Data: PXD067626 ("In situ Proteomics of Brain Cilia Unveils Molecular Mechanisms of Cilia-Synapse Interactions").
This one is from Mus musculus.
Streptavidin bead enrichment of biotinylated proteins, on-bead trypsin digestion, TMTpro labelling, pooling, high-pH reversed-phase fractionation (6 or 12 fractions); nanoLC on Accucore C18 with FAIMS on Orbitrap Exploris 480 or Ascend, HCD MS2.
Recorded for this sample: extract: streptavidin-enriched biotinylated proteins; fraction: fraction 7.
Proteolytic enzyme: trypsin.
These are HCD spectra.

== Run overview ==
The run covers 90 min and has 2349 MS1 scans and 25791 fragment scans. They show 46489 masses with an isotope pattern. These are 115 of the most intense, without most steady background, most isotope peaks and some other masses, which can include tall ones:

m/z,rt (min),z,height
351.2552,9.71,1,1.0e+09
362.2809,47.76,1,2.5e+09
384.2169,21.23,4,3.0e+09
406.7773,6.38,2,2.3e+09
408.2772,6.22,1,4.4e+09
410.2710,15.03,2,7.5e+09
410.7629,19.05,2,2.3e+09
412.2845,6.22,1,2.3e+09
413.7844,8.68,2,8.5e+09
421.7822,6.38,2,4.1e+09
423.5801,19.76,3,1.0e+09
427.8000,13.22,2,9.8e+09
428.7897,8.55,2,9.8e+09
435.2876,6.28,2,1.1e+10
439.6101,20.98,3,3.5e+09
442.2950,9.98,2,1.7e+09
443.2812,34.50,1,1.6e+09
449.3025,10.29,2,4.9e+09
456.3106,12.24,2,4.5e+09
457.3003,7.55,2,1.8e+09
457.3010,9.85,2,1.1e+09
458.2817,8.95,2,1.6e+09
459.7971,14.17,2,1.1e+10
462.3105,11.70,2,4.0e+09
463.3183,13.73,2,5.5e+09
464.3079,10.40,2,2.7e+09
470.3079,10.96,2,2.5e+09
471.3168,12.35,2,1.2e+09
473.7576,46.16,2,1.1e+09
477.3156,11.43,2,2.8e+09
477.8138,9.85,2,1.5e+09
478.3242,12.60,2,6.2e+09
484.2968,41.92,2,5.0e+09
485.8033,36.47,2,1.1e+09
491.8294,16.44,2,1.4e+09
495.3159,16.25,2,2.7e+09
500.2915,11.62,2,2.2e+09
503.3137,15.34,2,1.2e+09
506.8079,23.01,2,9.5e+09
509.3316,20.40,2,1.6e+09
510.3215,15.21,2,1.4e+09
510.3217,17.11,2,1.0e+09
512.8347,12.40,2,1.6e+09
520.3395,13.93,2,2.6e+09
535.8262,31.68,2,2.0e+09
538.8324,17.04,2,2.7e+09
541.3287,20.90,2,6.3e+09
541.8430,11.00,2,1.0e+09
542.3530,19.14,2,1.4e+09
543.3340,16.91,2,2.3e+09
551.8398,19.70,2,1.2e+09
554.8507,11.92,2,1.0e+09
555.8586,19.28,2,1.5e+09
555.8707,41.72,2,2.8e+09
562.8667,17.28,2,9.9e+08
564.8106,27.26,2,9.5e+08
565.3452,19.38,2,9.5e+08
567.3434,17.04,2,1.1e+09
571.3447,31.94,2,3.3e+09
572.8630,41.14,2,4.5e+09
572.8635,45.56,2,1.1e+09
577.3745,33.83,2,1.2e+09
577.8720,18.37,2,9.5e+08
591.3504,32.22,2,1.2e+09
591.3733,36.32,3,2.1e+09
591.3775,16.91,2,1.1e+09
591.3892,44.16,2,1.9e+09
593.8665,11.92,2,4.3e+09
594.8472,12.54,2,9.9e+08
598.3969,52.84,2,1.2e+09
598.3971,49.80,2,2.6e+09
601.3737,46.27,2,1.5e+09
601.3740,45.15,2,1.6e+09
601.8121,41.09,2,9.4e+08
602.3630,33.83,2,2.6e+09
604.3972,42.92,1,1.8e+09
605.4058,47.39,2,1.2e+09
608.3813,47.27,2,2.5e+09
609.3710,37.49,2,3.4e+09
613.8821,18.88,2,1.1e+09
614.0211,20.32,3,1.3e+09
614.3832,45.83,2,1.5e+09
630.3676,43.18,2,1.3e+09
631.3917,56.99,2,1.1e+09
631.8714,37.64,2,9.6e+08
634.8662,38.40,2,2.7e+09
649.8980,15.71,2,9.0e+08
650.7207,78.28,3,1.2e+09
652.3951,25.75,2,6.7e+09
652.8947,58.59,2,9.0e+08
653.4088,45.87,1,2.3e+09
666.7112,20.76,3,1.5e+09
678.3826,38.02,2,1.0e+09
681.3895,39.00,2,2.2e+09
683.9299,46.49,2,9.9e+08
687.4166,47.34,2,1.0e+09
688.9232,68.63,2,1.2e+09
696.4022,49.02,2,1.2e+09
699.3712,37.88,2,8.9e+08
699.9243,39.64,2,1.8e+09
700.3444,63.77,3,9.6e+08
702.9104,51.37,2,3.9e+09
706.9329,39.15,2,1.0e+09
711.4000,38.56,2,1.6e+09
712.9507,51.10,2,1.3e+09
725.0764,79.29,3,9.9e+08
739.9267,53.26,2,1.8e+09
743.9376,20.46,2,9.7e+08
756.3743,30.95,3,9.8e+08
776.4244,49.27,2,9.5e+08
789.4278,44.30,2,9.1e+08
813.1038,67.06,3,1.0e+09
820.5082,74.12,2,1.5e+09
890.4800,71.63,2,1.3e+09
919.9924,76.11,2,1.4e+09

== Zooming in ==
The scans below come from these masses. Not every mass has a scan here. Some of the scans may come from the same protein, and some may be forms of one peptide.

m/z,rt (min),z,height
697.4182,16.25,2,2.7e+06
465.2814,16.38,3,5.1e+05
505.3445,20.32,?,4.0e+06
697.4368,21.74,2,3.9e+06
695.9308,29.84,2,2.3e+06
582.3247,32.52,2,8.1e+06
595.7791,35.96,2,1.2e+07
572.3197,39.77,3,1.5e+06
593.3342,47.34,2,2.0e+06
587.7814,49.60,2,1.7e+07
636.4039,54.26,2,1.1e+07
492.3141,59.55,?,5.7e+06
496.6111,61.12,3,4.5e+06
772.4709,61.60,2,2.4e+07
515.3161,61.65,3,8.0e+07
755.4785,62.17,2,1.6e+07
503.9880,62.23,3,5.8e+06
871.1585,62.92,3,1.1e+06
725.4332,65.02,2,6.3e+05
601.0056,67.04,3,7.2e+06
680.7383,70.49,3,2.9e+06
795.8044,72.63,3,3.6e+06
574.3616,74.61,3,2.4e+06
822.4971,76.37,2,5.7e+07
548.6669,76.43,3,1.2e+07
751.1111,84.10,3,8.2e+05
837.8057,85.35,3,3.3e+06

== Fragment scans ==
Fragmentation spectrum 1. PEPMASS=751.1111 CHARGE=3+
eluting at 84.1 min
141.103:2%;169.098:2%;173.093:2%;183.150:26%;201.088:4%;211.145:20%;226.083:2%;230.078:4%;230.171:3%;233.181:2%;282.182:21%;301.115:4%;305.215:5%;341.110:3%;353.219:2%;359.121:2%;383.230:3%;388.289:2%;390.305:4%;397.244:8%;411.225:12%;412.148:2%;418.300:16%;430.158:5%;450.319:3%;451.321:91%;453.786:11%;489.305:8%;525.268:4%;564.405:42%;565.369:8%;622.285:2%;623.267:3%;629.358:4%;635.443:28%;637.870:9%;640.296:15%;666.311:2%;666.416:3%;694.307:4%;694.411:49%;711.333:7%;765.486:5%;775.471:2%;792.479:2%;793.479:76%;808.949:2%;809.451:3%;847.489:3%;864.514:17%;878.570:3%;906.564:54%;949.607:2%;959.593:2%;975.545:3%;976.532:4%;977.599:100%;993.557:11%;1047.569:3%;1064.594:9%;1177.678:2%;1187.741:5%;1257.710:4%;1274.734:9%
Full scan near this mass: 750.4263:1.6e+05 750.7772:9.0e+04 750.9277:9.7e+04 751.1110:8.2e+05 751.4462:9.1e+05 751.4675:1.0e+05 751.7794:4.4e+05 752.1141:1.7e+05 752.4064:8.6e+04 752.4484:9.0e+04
Putative IDs:
1. [TMTpro]-IFEVLAPLAENDAIK[TMTpro] - 0.99
Fragment assignments: AP-CO internal at 141.103 | AP internal at 169.098 | AE-CO internal at 173.093 | PL-CO internal at 183.150 | AE internal at 201.088 | PL internal at 211.145 | ND internal at 230.078 | LAP internal at 282.182 | NDA internal at 301.115 | whole tag at 305.215 | END-H2O internal at 341.110 | APLA internal at 353.219 | END internal at 359.121 | a1 at 390.305 | PLAE internal at 411.225 | b1 at 418.300 | AEND internal at 430.158 | y1 at 451.321 | PLAEN internal at 525.268 | y2 at 564.405 | b2 at 565.369 | y9-NH3^2 at 629.358 | y3 at 635.443 | y9^2 at 637.870 | PLAEND internal at 640.296 | a3 at 666.416 | b3 at 694.411 | a4 at 765.486 | b4-H2O at 775.471 | b4 at 793.479 | y5-NH3 at 847.489 | y5 at 864.514 | a5 at 878.570 | b5 at 906.564 | a6 at 949.607 | b6-H2O at 959.593 | y6-H2O at 975.545 | y6-NH3 at 976.532 | b6 at 977.599 | y6 at 993.557 | y7-NH3 at 1047.569 | y7 at 1064.594 | y8 at 1177.678 | b8 at 1187.741 | y9-NH3 at 1257.710 | y9 at 1274.734

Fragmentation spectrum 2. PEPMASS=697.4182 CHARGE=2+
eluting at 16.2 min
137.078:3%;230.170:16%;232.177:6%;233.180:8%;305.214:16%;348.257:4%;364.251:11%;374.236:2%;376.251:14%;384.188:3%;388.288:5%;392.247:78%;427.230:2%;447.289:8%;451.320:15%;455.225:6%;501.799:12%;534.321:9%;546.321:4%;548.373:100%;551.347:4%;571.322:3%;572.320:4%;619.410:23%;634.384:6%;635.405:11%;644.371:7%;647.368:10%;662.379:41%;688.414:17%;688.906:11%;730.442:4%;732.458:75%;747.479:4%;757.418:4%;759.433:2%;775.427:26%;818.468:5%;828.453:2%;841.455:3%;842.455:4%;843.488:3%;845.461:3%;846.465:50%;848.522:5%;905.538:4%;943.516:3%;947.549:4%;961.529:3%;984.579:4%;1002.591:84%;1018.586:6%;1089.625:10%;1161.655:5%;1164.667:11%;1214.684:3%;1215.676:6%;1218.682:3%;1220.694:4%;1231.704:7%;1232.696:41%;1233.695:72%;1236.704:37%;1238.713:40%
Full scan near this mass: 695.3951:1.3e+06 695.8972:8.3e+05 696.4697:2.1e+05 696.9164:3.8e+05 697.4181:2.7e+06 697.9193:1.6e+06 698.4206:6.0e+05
Putative IDs:
1. [TMTpro]-SPGTQAPK[TMTpro] - 0.99
Fragment assignments: whole tag at 305.214 | a1 at 364.251 | y4^2 at 374.236 | PGTQ internal at 384.188 | b1 at 392.247 | y1 at 451.320 | PGTQA internal at 455.225 | y7^2 at 501.799 | b3 at 546.321 | y2 at 548.373 | y3 at 619.410 | b4 at 647.368 | p-H2O^2 at 688.414 | p-NH3^2 at 688.906 | y4-NH3 at 730.442 | b5-H2O at 757.418 | b5 at 775.427 | a6 at 818.468 | b6-H2O at 828.453 | b6 at 846.465 | y5 at 848.522 | y6 at 905.538 | b7 at 943.516 | y7-H2O at 984.579 | y7 at 1002.591

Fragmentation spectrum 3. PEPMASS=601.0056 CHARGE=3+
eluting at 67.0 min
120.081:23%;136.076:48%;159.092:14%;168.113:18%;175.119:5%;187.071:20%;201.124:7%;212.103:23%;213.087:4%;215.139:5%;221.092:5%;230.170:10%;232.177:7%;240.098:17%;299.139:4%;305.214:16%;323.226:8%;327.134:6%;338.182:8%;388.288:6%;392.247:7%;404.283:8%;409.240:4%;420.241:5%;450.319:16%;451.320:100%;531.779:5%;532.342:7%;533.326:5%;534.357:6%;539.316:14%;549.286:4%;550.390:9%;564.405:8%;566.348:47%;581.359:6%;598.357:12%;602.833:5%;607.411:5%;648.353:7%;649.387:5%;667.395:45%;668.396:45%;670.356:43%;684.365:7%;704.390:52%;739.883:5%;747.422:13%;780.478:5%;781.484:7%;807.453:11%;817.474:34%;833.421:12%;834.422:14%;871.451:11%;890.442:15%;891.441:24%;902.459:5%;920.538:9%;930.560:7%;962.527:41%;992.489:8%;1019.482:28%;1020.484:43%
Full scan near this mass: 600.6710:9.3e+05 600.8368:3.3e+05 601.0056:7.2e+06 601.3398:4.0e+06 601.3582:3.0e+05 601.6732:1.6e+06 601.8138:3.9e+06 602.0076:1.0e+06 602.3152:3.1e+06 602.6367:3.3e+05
Putative IDs:
1. [TMTpro]-DIGNIISDAM[Oxidation]K[TMTpro] - 0.85
Fragment assignments: whole tag at 305.214 | a1 at 392.247 | b1 at 420.241 | y1 at 451.320 | b2 at 533.326 | y2-CH4SO at 534.357 | y2 at 598.357 | b4 at 704.390 | y5-CH4SO at 807.453 | b5 at 817.474 | y5 at 871.451 | y6-CH4SO at 920.538 | b6 at 930.560

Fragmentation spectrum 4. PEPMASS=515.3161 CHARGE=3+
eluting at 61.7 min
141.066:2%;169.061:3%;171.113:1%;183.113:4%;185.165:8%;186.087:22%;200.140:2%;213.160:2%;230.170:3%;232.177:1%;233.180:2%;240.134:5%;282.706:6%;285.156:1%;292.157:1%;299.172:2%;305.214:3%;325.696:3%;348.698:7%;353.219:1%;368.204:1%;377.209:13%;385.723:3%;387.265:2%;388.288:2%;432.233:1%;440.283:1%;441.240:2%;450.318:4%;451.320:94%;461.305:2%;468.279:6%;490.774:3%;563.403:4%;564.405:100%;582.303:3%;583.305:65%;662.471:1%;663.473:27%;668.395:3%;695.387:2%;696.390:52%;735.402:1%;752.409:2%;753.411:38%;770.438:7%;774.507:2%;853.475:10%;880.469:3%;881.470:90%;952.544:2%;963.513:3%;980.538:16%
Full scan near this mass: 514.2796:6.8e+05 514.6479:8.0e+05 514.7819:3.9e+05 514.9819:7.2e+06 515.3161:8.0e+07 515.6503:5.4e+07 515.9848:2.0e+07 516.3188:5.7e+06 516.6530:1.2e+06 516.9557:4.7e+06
Putative IDs:
1. [TMTpro]-YDLGQVIK[TMTpro] - 0.99
Fragment assignments: LG internal at 171.113 | VI-CO internal at 185.165 | GQ internal at 186.087 | VI internal at 213.160 | y2^2 at 282.706 | GQV internal at 285.156 | LGQ internal at 299.172 | whole tag at 305.214 | a1 at 440.283 | y1 at 451.320 | b1 at 468.279 | y2 at 564.405 | b2 at 583.305 | y3 at 663.473 | a3 at 668.395 | b3 at 696.390 | b4-H2O at 735.402 | b4 at 753.411 | y4-NH3 at 774.507 | a5 at 853.475 | b5 at 881.470 | a6 at 952.544 | b6-NH3 at 963.513 | b6 at 980.538

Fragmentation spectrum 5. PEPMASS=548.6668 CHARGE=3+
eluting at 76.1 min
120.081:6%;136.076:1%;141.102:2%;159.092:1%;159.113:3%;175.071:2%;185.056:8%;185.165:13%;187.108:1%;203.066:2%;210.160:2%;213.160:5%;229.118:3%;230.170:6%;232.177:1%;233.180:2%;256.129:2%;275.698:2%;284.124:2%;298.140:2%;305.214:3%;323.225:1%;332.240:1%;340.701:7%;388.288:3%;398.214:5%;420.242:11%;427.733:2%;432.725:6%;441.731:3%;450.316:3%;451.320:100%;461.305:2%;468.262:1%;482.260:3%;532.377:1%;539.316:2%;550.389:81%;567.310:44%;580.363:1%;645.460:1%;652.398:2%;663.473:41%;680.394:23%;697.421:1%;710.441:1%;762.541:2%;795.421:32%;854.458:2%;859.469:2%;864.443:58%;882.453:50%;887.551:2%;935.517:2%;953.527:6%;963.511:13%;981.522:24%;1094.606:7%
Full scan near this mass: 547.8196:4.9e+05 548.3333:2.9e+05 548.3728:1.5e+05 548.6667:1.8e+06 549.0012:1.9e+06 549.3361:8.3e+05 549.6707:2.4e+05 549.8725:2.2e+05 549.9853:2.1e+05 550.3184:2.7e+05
Putative IDs:
1. [TMTpro]-DFIDSVLVK[TMTpro] - 0.99
Fragment assignments: Imm-F at 120.081 | SV-CO internal at 159.113 | DS-CO internal at 175.071 | DS-H2O internal at 185.056 | VL-CO internal at 185.165 | SV internal at 187.108 | DS internal at 203.066 | VL internal at 213.160 | ID internal at 229.118 | y2^2 at 275.698 | whole tag at 305.214 | y3^2 at 332.240 | b1 at 420.242 | y1 at 451.320 | y2-H2O at 532.377 | a2 at 539.316 | y2 at 550.389 | b2 at 567.310 | y3-H2O at 645.460 | a3 at 652.398 | y3 at 663.473 | b3 at 680.394 | y4 at 762.541 | b4 at 795.421 | a5 at 854.458 | b5-H2O at 864.443 | b5 at 882.453 | a6 at 953.527 | b6-H2O at 963.511 | b6 at 981.522 | b7 at 1094.606

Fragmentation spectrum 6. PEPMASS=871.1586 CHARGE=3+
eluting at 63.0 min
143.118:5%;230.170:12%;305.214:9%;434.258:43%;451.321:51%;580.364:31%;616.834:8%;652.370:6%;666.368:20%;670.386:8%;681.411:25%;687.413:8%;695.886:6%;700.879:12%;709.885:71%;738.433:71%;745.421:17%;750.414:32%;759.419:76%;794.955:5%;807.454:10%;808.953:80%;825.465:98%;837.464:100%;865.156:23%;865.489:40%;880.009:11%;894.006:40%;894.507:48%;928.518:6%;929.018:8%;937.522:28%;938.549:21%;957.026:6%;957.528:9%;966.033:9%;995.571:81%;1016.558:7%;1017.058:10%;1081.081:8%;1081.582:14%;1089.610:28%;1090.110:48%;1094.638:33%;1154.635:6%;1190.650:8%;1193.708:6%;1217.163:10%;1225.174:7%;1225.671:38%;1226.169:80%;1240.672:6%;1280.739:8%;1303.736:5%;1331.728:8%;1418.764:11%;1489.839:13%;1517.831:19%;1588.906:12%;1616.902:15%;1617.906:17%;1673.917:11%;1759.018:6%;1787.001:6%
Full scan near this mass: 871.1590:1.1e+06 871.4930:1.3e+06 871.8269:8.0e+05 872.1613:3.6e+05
Putative IDs:
1. [TMTpro]-EPRPPSYTVSVVGLSGTEK[TMTpro] - 0.99
Fragment assignments: whole tag at 305.214 | b1 at 434.258 | y1 at 451.321 | y2 at 580.364 | b8^2 at 616.834 | b9^2 at 666.368 | b3-NH3 at 670.386 | y3 at 681.411 | b3 at 687.413 | b10-H2O^2 at 700.879 | b10^2 at 709.885 | y4 at 738.433 | b11-H2O^2 at 750.414 | b11^2 at 759.419 | y5-H2O at 807.454 | b12^2 at 808.953 | y5 at 825.465 | b13^2 at 837.464 | p-H2O^3 at 865.156 | p-NH3^3 at 865.489 | b14^2 at 894.006 | b14^2+i at 894.507 | b15-H2O^2 at 928.518 | b15-H2O^2+i at 929.018 | b15^2 at 937.522 | y6 at 938.549 | b16-H2O^2 at 957.026 | b16-NH3^2 at 957.528 | b16^2 at 966.033 | y7 at 995.571 | b17^2 at 1016.558 | b17^2+i at 1017.058 | b18^2 at 1081.081 | b18^2+i at 1081.582 | y18^2 at 1089.610 | y18^2+i at 1090.110 | y8 at 1094.638 | y9 at 1193.708 | y10 at 1280.739 | a9 at 1303.736 | b9 at 1331.728 | b10 at 1418.764 | a11 at 1489.839 | b11 at 1517.831 | a12 at 1588.906 | b12 at 1616.902 | b12+i at 1617.906 | b13 at 1673.917 | a14 at 1759.018 | b14 at 1787.001

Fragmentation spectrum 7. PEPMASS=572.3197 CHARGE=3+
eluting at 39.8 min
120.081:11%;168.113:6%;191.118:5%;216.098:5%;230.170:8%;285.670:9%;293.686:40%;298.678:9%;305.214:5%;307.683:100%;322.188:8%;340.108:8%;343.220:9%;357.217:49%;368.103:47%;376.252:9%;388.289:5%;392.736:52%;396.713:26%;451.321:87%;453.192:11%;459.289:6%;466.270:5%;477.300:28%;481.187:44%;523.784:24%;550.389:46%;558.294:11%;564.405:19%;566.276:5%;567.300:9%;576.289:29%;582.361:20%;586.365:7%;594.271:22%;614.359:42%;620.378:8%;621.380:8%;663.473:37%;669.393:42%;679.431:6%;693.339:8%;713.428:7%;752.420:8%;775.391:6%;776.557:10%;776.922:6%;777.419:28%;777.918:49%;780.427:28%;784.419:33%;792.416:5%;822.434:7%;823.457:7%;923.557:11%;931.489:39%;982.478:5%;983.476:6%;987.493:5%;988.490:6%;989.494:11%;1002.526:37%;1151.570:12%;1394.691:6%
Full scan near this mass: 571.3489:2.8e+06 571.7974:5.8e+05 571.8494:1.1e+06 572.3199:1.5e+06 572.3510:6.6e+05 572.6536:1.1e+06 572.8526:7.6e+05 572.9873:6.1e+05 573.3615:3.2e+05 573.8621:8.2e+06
Putative IDs:
1. [TMTpro]-ATHVAFDSMK[TMTpro] - 0.99
Fragment assignments: Imm-F at 120.081 | b3-H2O^2 at 298.678 | whole tag at 305.214 | b3^2 at 307.683 | b4^2 at 357.217 | b1 at 376.252 | b5^2 at 392.736 | y1 at 451.321 | b2-H2O at 459.289 | b6^2 at 466.270 | b2 at 477.300 | b7^2 at 523.784 | b8-H2O^2 at 558.294 | b8^2 at 567.300 | y2 at 582.361 | a3 at 586.365 | b3 at 614.359 | y3 at 669.393 | b4 at 713.428 | y4 at 784.419 | y5 at 931.489 | y6 at 1002.526

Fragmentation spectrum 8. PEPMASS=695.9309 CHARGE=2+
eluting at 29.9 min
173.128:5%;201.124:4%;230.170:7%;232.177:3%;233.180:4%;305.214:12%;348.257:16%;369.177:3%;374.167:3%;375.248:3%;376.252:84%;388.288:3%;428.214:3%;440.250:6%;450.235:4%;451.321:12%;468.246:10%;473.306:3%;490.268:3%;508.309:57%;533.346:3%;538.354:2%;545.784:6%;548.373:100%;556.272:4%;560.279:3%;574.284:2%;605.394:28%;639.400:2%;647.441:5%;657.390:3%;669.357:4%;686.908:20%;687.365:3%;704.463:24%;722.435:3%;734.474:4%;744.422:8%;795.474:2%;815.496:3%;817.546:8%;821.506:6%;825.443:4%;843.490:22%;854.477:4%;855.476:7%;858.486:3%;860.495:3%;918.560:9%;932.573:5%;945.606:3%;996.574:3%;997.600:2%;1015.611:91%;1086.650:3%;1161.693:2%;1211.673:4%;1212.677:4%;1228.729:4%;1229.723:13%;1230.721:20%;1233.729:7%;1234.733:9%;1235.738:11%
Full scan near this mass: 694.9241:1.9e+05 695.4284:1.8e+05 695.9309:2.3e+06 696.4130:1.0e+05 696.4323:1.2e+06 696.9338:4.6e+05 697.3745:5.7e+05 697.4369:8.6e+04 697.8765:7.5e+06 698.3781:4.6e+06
Putative IDs:
1. [TMTpro]-APPSSVPK[TMTpro] - 0.99
Fragment assignments: whole tag at 305.214 | a1 at 348.257 | PPSS internal at 369.177 | b1 at 376.252 | y1 at 451.321 | PPSSV internal at 468.246 | b2 at 473.306 | y7^2 at 508.309 | y2 at 548.373 | y3 at 647.441 | b4 at 657.390 | y4 at 734.474 | b5 at 744.422 | a6 at 815.496 | y5 at 821.506 | b6 at 843.490 | y6 at 918.560 | y7-H2O at 997.600 | y7 at 1015.611

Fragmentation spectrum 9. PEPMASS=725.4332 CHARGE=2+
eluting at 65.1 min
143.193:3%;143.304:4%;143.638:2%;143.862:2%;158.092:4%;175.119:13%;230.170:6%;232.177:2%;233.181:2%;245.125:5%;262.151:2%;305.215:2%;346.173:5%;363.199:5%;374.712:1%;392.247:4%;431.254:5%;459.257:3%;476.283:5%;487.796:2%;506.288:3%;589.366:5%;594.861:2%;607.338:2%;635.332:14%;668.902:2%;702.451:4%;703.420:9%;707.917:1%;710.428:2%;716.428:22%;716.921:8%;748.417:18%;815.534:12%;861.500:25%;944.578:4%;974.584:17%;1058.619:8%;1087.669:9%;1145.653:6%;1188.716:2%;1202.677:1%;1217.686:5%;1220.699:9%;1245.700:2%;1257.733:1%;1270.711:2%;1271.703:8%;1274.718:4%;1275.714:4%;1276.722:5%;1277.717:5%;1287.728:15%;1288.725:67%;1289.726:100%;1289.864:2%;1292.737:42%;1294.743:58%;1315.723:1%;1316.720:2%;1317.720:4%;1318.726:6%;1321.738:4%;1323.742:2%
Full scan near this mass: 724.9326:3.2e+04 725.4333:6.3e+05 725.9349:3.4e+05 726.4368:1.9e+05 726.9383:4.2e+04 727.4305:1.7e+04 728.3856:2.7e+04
Putative IDs:
1. [TMTpro]-SNELLLLTSR - 0.99
Fragment assignments: y1-NH3 at 158.092 | y1 at 175.119 | y2-NH3 at 245.125 | y2 at 262.151 | whole tag at 305.215 | y3-NH3 at 346.173 | y3 at 363.199 | b1 at 392.247 | y4-NH3 at 459.257 | y4 at 476.283 | b2 at 506.288 | y5 at 589.366 | a3 at 607.338 | b3 at 635.332 | y6 at 702.451 | p-H2O^2 at 716.428 | p-NH3^2 at 716.921 | b4 at 748.417 | y7 at 815.534 | b5 at 861.500 | y8 at 944.578 | b6 at 974.584 | y9 at 1058.619 | b7 at 1087.669 | b8 at 1188.716 | b9-H2O at 1257.733

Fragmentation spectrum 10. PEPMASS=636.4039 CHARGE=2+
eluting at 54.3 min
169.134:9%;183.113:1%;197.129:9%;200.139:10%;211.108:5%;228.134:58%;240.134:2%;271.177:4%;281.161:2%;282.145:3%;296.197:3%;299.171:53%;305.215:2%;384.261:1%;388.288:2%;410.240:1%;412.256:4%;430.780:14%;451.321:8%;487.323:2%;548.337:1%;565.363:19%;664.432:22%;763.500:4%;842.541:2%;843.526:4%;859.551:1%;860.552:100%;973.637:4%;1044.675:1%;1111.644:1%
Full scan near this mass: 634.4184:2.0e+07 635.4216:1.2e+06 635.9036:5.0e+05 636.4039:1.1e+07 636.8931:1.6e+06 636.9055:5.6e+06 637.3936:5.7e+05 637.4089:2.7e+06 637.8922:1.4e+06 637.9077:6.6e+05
Putative IDs:
1. NLAIPVVNK[TMTpro] - 0.99
Fragment assignments: PV-CO internal at 169.134 | PV internal at 197.129 | a2 at 200.139 | b2-NH3 at 211.108 | b2 at 228.134 | a3 at 271.177 | b3-H2O at 281.161 | b3-NH3 at 282.145 | PVV internal at 296.197 | b3 at 299.171 | whole tag at 305.215 | a4 at 384.261 | PVVN internal at 410.240 | b4 at 412.256 | y5^2 at 430.780 | y1 at 451.321 | y6^2 at 487.323 | y2-NH3 at 548.337 | y2 at 565.363 | y3 at 664.432 | y4 at 763.500 | y5-NH3 at 843.526 | y5 at 860.552 | y6 at 973.637 | y7 at 1044.675

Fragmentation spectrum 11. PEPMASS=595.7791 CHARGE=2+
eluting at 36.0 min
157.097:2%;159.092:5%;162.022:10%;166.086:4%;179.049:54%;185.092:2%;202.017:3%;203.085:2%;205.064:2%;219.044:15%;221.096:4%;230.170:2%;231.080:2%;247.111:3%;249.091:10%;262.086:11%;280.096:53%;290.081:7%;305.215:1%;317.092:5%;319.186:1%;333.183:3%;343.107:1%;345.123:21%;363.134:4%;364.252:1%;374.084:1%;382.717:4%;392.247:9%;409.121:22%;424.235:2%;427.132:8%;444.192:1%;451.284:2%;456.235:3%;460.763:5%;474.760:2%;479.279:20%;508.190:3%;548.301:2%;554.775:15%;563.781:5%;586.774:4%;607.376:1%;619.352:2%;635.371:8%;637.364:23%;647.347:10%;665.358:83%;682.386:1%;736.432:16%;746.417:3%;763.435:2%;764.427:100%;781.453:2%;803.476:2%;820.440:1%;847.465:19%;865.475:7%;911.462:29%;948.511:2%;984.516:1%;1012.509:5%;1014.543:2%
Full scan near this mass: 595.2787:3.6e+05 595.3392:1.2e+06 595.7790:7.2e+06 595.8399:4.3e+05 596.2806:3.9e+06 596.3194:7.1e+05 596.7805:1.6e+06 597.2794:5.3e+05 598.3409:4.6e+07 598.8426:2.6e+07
Putative IDs:
1. [TMTpro]-SSWVM[Oxidation]TC[Carbamidomethyl] - 0.99
Fragment assignments: Imm-W at 159.092 | y1 at 179.049 | M[Oxidation]T-CO internal at 221.096 | M[Oxidation]T-H2O internal at 231.080 | VM[Oxidation] internal at 247.111 | M[Oxidation]T internal at 249.091 | y2-H2O at 262.086 | y2 at 280.096 | whole tag at 305.215 | y3-CH4SO at 363.134 | a1 at 364.252 | b1 at 392.247 | y3-H2O at 409.121 | y3 at 427.132 | a2 at 451.284 | b2 at 479.279 | y4-H2O at 508.190 | p-CH4SO^2 at 563.781 | p-H2O^2 at 586.774 | a3 at 637.364 | b3-H2O at 647.347 | b3 at 665.358 | a4 at 736.432 | b4-H2O at 746.417 | b4 at 764.427 | b5-CH4SO at 847.465 | b5 at 911.462 | b6-CH4SO at 948.511 | a6 at 984.516 | b6 at 1012.509

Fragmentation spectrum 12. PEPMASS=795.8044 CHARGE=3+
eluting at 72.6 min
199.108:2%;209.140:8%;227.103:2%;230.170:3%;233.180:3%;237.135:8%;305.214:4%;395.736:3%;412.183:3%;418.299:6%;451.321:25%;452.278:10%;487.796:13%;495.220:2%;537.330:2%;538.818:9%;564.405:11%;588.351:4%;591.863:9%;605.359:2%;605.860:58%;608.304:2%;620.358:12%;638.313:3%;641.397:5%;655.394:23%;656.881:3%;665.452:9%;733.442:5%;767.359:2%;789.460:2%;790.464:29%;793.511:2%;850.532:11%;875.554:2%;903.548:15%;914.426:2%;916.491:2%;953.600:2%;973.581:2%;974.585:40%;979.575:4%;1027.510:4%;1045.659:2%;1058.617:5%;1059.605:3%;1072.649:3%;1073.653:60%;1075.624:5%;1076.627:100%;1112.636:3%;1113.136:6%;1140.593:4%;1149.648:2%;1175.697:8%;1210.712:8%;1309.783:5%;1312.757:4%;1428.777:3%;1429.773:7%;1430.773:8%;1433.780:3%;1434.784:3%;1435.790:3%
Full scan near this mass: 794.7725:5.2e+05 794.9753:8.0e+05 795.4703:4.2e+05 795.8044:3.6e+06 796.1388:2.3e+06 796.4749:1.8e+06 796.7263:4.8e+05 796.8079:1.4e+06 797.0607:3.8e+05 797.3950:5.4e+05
Putative IDs:
1. [TMTpro]-ISDLGLAVHVPEGQTIK[TMTpro] - 0.99
Fragment assignments: PE-CO internal at 199.108 | VH-CO internal at 209.140 | PE internal at 227.103 | VH internal at 237.135 | whole tag at 305.214 | PEGQ internal at 412.183 | b1 at 418.299 | y1 at 451.321 | y7^2 at 538.818 | y2 at 564.405 | y8^2 at 588.351 | b9^2 at 605.860 | b3 at 620.358 | b10^2 at 655.394 | y9^2 at 656.881 | y3 at 665.452 | b4 at 733.442 | b5 at 790.464 | y4 at 793.511 | y5 at 850.532 | a6 at 875.554 | b6 at 903.548 | b7 at 974.585 | y6 at 979.575 | a8 at 1045.659 | y7-H2O at 1058.617 | y7-NH3 at 1059.605 | b8 at 1073.653 | y7 at 1076.627 | y8 at 1175.697 | b9 at 1210.712 | b10 at 1309.783 | y9 at 1312.757

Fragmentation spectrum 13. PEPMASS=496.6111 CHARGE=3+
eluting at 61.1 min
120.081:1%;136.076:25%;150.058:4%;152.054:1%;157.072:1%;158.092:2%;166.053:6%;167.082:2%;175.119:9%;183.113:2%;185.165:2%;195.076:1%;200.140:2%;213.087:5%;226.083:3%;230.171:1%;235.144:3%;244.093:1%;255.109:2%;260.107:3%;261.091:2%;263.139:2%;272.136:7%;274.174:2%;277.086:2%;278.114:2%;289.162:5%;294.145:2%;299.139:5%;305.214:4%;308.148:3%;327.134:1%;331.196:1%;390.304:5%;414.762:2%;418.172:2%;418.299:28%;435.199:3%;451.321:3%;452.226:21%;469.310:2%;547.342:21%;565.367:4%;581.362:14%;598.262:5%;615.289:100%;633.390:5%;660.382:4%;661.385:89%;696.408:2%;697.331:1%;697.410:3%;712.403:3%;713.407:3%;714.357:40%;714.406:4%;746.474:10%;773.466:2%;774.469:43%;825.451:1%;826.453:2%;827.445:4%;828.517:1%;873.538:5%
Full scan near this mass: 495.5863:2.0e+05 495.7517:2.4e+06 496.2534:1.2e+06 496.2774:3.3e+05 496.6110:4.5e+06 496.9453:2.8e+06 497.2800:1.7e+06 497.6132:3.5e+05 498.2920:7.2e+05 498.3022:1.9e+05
Putative IDs:
1. [TMTpro]-LENLVYYNR - 0.99
Fragment assignments: Imm-Y at 136.076 | y1-NH3 at 158.092 | y1 at 175.119 | EN-H2O internal at 226.083 | VY-CO internal at 235.144 | EN internal at 244.093 | VY internal at 263.139 | y2-NH3 at 272.136 | YN internal at 278.114 | y2 at 289.162 | YY-CO internal at 299.139 | whole tag at 305.214 | y4^2 at 308.148 | YY internal at 327.134 | a1 at 390.304 | b1 at 418.299 | y3-NH3 at 435.199 | y3 at 452.226 | b2 at 547.342 | y4-NH3 at 598.262 | y4 at 615.289 | a3 at 633.390 | b3 at 661.385 | y5-NH3 at 697.331 | y5 at 714.357 | a4 at 746.474 | b4 at 774.469 | y6 at 827.445 | b5 at 873.538

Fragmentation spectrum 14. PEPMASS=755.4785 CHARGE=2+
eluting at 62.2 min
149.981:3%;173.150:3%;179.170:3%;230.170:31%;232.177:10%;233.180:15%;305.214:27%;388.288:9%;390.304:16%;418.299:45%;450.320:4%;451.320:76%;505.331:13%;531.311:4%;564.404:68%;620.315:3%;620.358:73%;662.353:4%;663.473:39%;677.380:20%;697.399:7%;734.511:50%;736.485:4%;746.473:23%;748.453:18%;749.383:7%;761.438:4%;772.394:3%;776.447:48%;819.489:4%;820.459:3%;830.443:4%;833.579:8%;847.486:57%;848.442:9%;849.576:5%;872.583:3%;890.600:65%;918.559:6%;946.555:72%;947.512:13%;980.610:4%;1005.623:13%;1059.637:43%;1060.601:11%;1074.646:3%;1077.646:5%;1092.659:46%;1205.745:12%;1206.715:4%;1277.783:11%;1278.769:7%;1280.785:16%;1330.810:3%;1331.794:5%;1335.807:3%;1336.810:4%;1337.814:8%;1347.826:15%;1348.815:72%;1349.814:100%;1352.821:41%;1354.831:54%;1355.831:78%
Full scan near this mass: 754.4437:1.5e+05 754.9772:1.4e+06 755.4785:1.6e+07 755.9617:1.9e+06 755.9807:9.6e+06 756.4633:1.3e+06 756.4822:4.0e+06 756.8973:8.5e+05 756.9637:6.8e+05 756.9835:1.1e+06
Putative IDs:
1. [TMTpro]-LSDGVAVLK[TMTpro] - 0.99
Fragment assignments: whole tag at 305.214 | a1 at 390.304 | b1 at 418.299 | y1 at 451.320 | b2 at 505.331 | y2 at 564.404 | b3 at 620.358 | y3 at 663.473 | b4 at 677.380 | y4 at 734.511 | p-H2O^2 at 746.473 | a5 at 748.453 | b5 at 776.447 | a6 at 819.489 | y5 at 833.579 | b6 at 847.486 | y6 at 890.600 | a7 at 918.559 | b7 at 946.555 | y7 at 1005.623 | b8 at 1059.637 | y8-H2O at 1074.646 | y8 at 1092.659

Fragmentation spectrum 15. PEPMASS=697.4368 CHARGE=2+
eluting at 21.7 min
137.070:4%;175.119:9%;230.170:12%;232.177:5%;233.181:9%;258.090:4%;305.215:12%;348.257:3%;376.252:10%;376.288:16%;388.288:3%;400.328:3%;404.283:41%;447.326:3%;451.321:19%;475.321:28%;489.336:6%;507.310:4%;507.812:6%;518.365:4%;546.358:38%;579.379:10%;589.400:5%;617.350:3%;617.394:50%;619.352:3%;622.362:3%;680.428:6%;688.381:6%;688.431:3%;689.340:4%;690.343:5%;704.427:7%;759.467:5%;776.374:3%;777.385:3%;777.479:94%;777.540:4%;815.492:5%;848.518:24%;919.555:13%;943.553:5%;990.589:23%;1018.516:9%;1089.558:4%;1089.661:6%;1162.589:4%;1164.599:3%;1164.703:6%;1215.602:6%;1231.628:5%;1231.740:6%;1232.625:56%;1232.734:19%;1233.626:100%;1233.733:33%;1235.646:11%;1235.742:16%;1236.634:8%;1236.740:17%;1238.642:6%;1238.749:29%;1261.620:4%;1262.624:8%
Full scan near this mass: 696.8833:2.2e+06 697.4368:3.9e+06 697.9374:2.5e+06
Putative IDs:
1. [TMTpro]-VAAAPTQK[TMTpro] - 0.99
Fragment assignments: whole tag at 305.215 | a1 at 376.288 | b1 at 404.283 | a2 at 447.326 | y1 at 451.321 | b2 at 475.321 | a3 at 518.365 | b3 at 546.358 | y2 at 579.379 | a4 at 589.400 | b4 at 617.394 | y3 at 680.428 | p-H2O^2 at 688.431 | y4-H2O at 759.467 | y4 at 777.479 | b6 at 815.492 | y5 at 848.518 | y6 at 919.555 | b7 at 943.553 | y7 at 990.589

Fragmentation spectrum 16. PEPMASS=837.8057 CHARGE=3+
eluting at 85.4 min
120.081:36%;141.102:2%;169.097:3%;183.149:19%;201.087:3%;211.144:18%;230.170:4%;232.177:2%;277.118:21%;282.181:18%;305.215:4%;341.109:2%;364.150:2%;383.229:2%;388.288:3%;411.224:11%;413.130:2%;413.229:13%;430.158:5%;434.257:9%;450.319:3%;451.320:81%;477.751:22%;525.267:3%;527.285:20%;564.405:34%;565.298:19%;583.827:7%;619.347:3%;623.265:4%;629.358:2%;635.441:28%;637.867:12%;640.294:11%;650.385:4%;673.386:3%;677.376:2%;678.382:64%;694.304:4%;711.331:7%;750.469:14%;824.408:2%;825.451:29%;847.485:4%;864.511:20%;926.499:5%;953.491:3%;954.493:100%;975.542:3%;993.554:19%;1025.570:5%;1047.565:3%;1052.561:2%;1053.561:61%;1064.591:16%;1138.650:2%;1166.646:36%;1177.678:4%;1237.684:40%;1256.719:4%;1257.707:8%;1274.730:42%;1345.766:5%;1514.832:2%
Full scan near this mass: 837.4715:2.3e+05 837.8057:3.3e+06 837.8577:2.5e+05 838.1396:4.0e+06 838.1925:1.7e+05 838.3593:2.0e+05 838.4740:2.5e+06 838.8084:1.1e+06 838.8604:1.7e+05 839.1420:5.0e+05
Relative to scan 1, the neutral mass is about 260.08 Da heavier. The peaks in common include scan 1's y2, y3, y5, y6, y7, y8, y9 and y9^2. Moved by the same mass: scan 1's b1 to 678.382 (b3 here), b2 to 825.451 (b4 here), b3 to 954.493 (b5 here), b4 to 1053.561 (b6 here), b5 to 1166.646 (b7 here).
Putative IDs:
1. [TMTpro]-EMIFEVLAPLAENDAIK[TMTpro] - 0.99
Fragment assignments: Imm-F at 120.081 | AP-CO internal at 141.102 | AP internal at 169.097 | PL-CO internal at 183.149 | AE internal at 201.087 | PL internal at 211.144 | FE internal at 277.118 | LAP internal at 282.181 | whole tag at 305.215 | PLAE internal at 411.224 | AEND internal at 430.158 | b1 at 434.257 | y1 at 451.320 | PLAEN internal at 525.267 | y2 at 564.405 | b2 at 565.298 | y9-NH3^2 at 629.358 | y3 at 635.441 | y9^2 at 637.867 | PLAEND internal at 640.294 | a3 at 650.385 | y10^2 at 673.386 | b3 at 678.382 | y4 at 750.469 | b4 at 825.451 | y5-NH3 at 847.485 | y5 at 864.511 | a5 at 926.499 | b5 at 954.493 | y6-H2O at 975.542 | y6 at 993.554 | a6 at 1025.570 | y7-NH3 at 1047.565 | b6 at 1053.561 | y7 at 1064.591 | a7 at 1138.650 | b7 at 1166.646 | y8 at 1177.678 | b8 at 1237.684 | y9-H2O at 1256.719 | y9-NH3 at 1257.707 | y9 at 1274.730 | y10 at 1345.766

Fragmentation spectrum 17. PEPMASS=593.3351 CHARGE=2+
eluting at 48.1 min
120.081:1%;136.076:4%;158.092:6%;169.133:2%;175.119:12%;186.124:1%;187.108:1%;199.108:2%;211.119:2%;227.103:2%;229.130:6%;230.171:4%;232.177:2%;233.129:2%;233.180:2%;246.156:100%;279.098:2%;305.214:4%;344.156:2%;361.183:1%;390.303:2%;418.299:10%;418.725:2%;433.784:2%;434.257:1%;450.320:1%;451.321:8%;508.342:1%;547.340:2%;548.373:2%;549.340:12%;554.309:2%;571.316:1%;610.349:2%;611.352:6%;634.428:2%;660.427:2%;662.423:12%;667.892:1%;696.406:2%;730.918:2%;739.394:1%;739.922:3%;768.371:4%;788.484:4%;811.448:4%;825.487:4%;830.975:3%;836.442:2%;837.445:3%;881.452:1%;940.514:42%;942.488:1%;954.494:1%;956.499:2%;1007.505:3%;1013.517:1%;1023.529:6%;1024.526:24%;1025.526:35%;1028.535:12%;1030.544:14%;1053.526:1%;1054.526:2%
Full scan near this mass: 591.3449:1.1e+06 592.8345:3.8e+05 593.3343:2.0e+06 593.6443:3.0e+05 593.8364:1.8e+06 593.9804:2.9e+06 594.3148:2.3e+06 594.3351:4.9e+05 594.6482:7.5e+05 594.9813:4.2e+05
Putative IDs:
1. [TMTpro]-LMIYDAR - 0.99
Fragment assignments: Imm-Y at 136.076 | y1-NH3 at 158.092 | y1 at 175.119 | y2-NH3 at 229.130 | y2 at 246.156 | YD internal at 279.098 | whole tag at 305.214 | y3-NH3 at 344.156 | y3 at 361.183 | a1 at 390.303 | b1 at 418.299 | b2 at 549.340 | a3 at 634.428 | b3 at 662.423 | y6 at 768.371 | b4 at 825.487 | b5 at 940.514

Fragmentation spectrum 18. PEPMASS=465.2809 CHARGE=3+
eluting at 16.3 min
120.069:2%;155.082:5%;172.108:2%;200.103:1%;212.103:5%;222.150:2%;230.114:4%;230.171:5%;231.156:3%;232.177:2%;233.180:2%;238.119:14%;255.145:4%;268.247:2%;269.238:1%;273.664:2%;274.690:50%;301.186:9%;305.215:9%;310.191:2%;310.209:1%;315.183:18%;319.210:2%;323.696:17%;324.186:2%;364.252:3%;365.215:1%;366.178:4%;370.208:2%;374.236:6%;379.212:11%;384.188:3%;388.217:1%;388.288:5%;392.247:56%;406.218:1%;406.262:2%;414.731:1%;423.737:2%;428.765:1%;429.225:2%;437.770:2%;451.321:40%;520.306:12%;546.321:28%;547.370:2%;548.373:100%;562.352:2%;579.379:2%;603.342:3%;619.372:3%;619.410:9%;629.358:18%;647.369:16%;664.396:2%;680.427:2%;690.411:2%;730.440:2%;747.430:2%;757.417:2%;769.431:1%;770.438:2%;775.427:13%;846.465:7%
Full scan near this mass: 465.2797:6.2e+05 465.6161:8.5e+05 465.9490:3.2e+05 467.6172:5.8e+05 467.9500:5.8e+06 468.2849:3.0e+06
Same neutral mass as scan 2, at another charge and at about the same time. The peaks in common include scan 2's b3, b4, b5, b6, y1, y2, y3 and y4^2.
Putative IDs:
1. [TMTpro]-SPGTQAPK[TMTpro] - 0.99
Fragment assignments: PG internal at 155.082 | QA-CO internal at 172.108 | QA internal at 200.103 | TQ-H2O internal at 212.103 | TQ internal at 230.114 | y2^2 at 274.690 | whole tag at 305.215 | y3^2 at 310.209 | a1 at 364.252 | y4^2 at 374.236 | PGTQ internal at 384.188 | b1 at 392.247 | y1 at 451.321 | b3 at 546.321 | y2 at 548.373 | a4 at 619.372 | y3 at 619.410 | b4-H2O at 629.358 | b4 at 647.369 | y4-NH3 at 730.440 | a5 at 747.430 | b5-H2O at 757.417 | b5 at 775.427 | b6 at 846.465

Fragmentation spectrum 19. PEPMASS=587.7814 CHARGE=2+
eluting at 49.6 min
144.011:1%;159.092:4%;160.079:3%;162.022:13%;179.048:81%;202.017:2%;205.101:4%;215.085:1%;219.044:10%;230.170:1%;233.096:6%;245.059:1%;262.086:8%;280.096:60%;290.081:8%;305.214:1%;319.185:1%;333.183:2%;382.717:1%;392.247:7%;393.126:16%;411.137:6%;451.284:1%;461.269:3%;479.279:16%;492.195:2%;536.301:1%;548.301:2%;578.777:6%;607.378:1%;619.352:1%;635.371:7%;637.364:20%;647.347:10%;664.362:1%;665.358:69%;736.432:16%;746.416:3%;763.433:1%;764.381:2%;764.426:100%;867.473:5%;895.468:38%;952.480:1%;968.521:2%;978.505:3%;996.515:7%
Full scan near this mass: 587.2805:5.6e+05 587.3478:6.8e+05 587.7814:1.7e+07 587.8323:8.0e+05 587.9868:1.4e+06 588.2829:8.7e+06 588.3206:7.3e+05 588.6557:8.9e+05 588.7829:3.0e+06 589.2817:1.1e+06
Against scan 11, the neutral mass is about 16.00 Da lighter. Shared peaks include that scan's b1, b2, b3, b4, y1 and y2. Moved by the same mass: that scan's b5 to 895.468, b6 to 996.515, y3 to 411.137.
Putative IDs:
1. [TMTpro]-SSWVMTC[Carbamidomethyl] - 0.99
Fragment assignments: Imm-W at 159.092 | y1 at 179.048 | MT-CO internal at 205.101 | MT-H2O internal at 215.085 | MT internal at 233.096 | y2-H2O at 262.086 | y2 at 280.096 | whole tag at 305.214 | b1 at 392.247 | y3-H2O at 393.126 | y3 at 411.137 | a2 at 451.284 | b2-H2O at 461.269 | b2 at 479.279 | y4-H2O at 492.195 | p-H2O^2 at 578.777 | a3 at 637.364 | b3-H2O at 647.347 | b3 at 665.358 | a4 at 736.432 | b4-H2O at 746.416 | b4 at 764.426 | a5 at 867.473 | b5 at 895.468 | a6 at 968.521 | b6-H2O at 978.505 | b6 at 996.515

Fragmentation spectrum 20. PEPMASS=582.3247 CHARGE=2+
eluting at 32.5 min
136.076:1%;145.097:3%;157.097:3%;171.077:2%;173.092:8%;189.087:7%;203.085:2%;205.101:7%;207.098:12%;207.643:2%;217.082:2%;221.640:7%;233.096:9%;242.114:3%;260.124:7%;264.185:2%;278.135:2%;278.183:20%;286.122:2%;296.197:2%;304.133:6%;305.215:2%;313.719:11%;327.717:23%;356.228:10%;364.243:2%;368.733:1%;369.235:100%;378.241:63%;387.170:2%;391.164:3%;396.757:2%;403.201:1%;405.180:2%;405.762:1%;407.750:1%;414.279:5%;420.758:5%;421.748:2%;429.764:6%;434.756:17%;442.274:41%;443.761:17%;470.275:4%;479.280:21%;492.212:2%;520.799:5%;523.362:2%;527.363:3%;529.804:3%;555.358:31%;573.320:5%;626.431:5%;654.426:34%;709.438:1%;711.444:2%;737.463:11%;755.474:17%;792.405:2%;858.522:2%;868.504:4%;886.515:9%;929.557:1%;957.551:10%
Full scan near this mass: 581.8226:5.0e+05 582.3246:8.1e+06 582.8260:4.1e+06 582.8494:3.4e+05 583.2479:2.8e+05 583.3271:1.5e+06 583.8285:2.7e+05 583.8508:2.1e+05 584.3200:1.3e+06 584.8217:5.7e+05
Putative IDs:
1. [TMTpro]-HLVTMATS - 0.99
Fragment assignments: AT-CO internal at 145.097 | AT internal at 173.092 | y2-H2O at 189.087 | MA internal at 203.085 | TM-CO internal at 205.101 | y2 at 207.098 | TM internal at 233.096 | y3-H2O at 260.124 | y3 at 278.135 | TMA-H2O internal at 286.122 | TMA internal at 304.133 | whole tag at 305.215 | b4-H2O^2 at 369.235 | b4^2 at 378.241 | y4-H2O at 391.164 | VTMA internal at 403.201 | TMAT internal at 405.180 | a1 at 414.279 | b5-H2O^2 at 434.756 | b1 at 442.274 | b5^2 at 443.761 | b6-H2O^2 at 470.275 | b6^2 at 479.280 | y5-H2O at 492.212 | b7-H2O^2 at 520.799 | a2 at 527.363 | b7^2 at 529.804 | b2 at 555.358 | p-H2O^2 at 573.320 | a3 at 626.431 | b3 at 654.426 | b4-H2O at 737.463 | b4 at 755.474 | a5 at 858.522 | b5-H2O at 868.504 | b5 at 886.515 | a6 at 929.557 | b6 at 957.551

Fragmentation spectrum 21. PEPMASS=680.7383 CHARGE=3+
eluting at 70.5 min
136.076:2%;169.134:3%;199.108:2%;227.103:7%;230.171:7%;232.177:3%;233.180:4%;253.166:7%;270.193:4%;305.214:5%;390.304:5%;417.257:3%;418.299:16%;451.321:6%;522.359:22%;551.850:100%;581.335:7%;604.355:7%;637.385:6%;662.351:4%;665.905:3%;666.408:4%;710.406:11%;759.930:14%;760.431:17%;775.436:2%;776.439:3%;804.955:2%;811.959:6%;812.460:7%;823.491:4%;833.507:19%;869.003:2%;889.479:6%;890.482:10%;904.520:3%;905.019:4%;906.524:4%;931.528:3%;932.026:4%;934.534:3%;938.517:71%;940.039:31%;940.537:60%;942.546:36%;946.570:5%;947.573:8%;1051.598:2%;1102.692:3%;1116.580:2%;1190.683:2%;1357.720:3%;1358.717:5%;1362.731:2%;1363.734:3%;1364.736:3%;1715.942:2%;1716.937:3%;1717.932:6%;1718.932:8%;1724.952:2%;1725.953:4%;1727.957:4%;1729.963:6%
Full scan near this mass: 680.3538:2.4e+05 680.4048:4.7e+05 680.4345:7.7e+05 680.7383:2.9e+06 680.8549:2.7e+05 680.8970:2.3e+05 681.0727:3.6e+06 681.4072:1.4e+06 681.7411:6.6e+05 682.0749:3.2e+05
Putative IDs:
1. [TMTpro]-IYELDLRPVDAK[TMTpro] - 0.99
Fragment assignments: Imm-Y at 136.076 | y2-NH3^2 at 253.166 | LR internal at 270.193 | whole tag at 305.214 | a1 at 390.304 | y5^2 at 417.257 | b1 at 418.299 | y1 at 451.321 | y2 at 522.359 | y7^2 at 551.850 | b7^2 at 604.355 | y3 at 637.385 | y9^2 at 665.905 | y9^2+i at 666.408 | b3 at 710.406 | b10^2 at 759.930 | b10^2+i at 760.431 | y11^2 at 811.959 | y11^2+i at 812.460 | b4 at 823.491 | y5 at 833.507 | b5 at 938.517 | b6 at 1051.598 | y7 at 1102.692 | b7-NH3 at 1190.683

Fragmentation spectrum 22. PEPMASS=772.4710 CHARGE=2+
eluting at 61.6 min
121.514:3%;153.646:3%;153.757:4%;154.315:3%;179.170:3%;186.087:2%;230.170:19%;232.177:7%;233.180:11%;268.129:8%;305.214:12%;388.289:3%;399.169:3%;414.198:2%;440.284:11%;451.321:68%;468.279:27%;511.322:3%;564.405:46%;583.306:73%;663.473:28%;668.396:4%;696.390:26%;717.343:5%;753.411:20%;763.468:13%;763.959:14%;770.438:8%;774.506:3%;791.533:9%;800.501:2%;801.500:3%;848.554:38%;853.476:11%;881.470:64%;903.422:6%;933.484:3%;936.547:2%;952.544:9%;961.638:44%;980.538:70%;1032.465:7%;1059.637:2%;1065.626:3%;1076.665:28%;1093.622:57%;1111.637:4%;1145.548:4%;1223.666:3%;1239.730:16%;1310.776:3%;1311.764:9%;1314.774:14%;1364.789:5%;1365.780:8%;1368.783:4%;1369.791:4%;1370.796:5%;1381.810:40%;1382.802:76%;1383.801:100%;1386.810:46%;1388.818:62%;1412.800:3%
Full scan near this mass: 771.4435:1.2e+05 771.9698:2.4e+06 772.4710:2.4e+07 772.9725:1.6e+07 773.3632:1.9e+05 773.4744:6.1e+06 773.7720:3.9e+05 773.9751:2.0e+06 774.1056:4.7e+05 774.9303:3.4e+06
Same neutral mass as scan 4, in a different charge state and at about the same time. Shared peaks include scan 4's b2, b3, b4, b5, b6, y1, y2 and y3.
Putative IDs:
1. [TMTpro]-YDLGQVIK[TMTpro] - 0.99
Fragment assignments: GQ internal at 186.087 | whole tag at 305.214 | DLGQ internal at 414.198 | a1 at 440.284 | y1 at 451.321 | b1 at 468.279 | y2 at 564.405 | b2 at 583.306 | y3 at 663.473 | a3 at 668.396 | b3 at 696.390 | b4 at 753.411 | p-H2O^2 at 763.468 | p-NH3^2 at 763.959 | y4-NH3 at 774.506 | y4 at 791.533 | y5 at 848.554 | a5 at 853.476 | b5 at 881.470 | a6 at 952.544 | y6 at 961.638 | b6 at 980.538 | y7-NH3 at 1059.637 | a7 at 1065.626 | y7 at 1076.665 | b7 at 1093.622

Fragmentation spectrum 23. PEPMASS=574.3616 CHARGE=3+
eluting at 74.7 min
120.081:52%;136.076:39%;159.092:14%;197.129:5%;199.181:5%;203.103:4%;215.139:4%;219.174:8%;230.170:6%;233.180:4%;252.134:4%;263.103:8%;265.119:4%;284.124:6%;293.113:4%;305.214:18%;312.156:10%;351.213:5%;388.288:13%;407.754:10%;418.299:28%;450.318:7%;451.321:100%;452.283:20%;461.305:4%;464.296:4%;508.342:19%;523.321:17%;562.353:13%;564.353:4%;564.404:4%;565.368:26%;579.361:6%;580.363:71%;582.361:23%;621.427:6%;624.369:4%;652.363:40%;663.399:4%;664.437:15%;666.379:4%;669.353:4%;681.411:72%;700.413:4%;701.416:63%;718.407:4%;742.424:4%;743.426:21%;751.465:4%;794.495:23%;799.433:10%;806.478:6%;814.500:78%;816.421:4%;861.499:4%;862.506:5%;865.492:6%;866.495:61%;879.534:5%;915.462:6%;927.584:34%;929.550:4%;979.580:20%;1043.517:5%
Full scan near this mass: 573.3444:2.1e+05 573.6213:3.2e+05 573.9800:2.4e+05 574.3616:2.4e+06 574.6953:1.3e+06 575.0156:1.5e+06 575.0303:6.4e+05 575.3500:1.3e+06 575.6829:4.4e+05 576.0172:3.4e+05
Putative IDs:
1. [TMTpro]-LPGELLITEK[TMTpro] - 0.99
Fragment assignments: IT-H2O internal at 197.129 | IT internal at 215.139 | PGE internal at 284.124 | whole tag at 305.214 | b1 at 418.299 | y1 at 451.321 | y2-H2O at 562.353 | y2 at 580.363 | y3-H2O at 663.399 | y3 at 681.411 | b4 at 701.416 | y4 at 794.495 | b5 at 814.500 | b6 at 927.584

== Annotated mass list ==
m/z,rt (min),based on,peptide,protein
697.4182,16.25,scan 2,[TMTpro]-SPGTQAPK[TMTpro],Nolc1
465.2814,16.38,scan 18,[TMTpro]-SPGTQAPK[TMTpro],Nolc1
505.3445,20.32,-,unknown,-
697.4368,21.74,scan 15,[TMTpro]-VAAAPTQK[TMTpro],Nolc1
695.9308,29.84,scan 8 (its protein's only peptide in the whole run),[TMTpro]-APPSSVPK[TMTpro],Fmnl1 (rests on one peptide)
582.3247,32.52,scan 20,[TMTpro]-HLVTMATS,Rap1gds1
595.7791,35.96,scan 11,[TMTpro]-SSWVM[Oxidation]TC[Carbamidomethyl],Gnb2 (or a close relative)
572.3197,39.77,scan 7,[TMTpro]-ATHVAFDSMK[TMTpro],Agpat5
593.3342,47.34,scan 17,[TMTpro]-LMIYDAR,Mtm1
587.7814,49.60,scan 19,[TMTpro]-SSWVMTC[Carbamidomethyl],Gnb2 (or a close relative)
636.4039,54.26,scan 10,NLAIPVVNK[TMTpro],Rap1gds1
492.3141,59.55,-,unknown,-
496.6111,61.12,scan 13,[TMTpro]-LENLVYYNR,Camkv
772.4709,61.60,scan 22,[TMTpro]-YDLGQVIK[TMTpro],Camkv
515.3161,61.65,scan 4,[TMTpro]-YDLGQVIK[TMTpro],Camkv
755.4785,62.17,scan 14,[TMTpro]-LSDGVAVLK[TMTpro],Hspd1
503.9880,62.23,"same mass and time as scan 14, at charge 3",[TMTpro]-LSDGVAVLK[TMTpro],Hspd1
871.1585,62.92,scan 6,[TMTpro]-EPRPPSYTVSVVGLSGTEK[TMTpro],Arhgap5
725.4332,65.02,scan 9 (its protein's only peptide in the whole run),[TMTpro]-SNELLLLTSR,Mitochondrial protein C2orf69 homolog (Q9D9H8) (rests on one peptide)
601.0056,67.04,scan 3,[TMTpro]-DIGNIISDAM[Oxidation]K[TMTpro],Hspd1
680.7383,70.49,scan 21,[TMTpro]-IYELDLRPVDAK[TMTpro],Arhgap5
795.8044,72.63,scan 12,[TMTpro]-ISDLGLAVHVPEGQTIK[TMTpro],Grk6
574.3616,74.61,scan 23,[TMTpro]-LPGELLITEK[TMTpro],Mtm1
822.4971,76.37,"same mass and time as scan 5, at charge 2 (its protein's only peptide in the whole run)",[TMTpro]-DFIDSVLVK[TMTpro],Tom1l2 (rests on one peptide)
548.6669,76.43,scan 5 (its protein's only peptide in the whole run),[TMTpro]-DFIDSVLVK[TMTpro],Tom1l2 (rests on one peptide)
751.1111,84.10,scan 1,[TMTpro]-IFEVLAPLAENDAIK[TMTpro],Rap1gds1
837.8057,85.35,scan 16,[TMTpro]-EMIFEVLAPLAENDAIK[TMTpro],Rap1gds1

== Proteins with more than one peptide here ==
- Scans 1, 10, 16 and 20: 4 peptides of Rap1 GTPase-GDP dissociation stimulator 1 (Rap1gds1, E9Q912). These scans cover residues 242-258, 387-395 and 494-501 of its 607 residues.
- Scans 2, 15 and 18: 2 peptides of Nucleolar and coiled-body phosphoprotein 1 (Nolc1, E9Q5C9). These scans cover residues 265-272 and 312-319 of its 702 residues.
- Scans 3 and 14: 2 peptides of 60 kDa heat shock protein, mitochondrial (Hspd1, P63038). These scans cover residues 181-191 and 397-405 of its 573 residues.
- Scans 4, 13 and 22: 2 peptides of CaM kinase-like vesicle-associated protein (Camkv, Q3UHL1). These scans cover residues 24-31 and 148-156 of its 512 residues.
- Scans 6 and 21: 2 peptides of Rho GTPase-activating protein 5 (Arhgap5, P97393). These scans cover residues 7-25 and 629-640 of its 1503 residues.
- Scans 17 and 23: 2 peptides of Myotubularin (Mtm1, Q9Z2C5). These scans cover residues 38-47 and 274-280 of its 603 residues.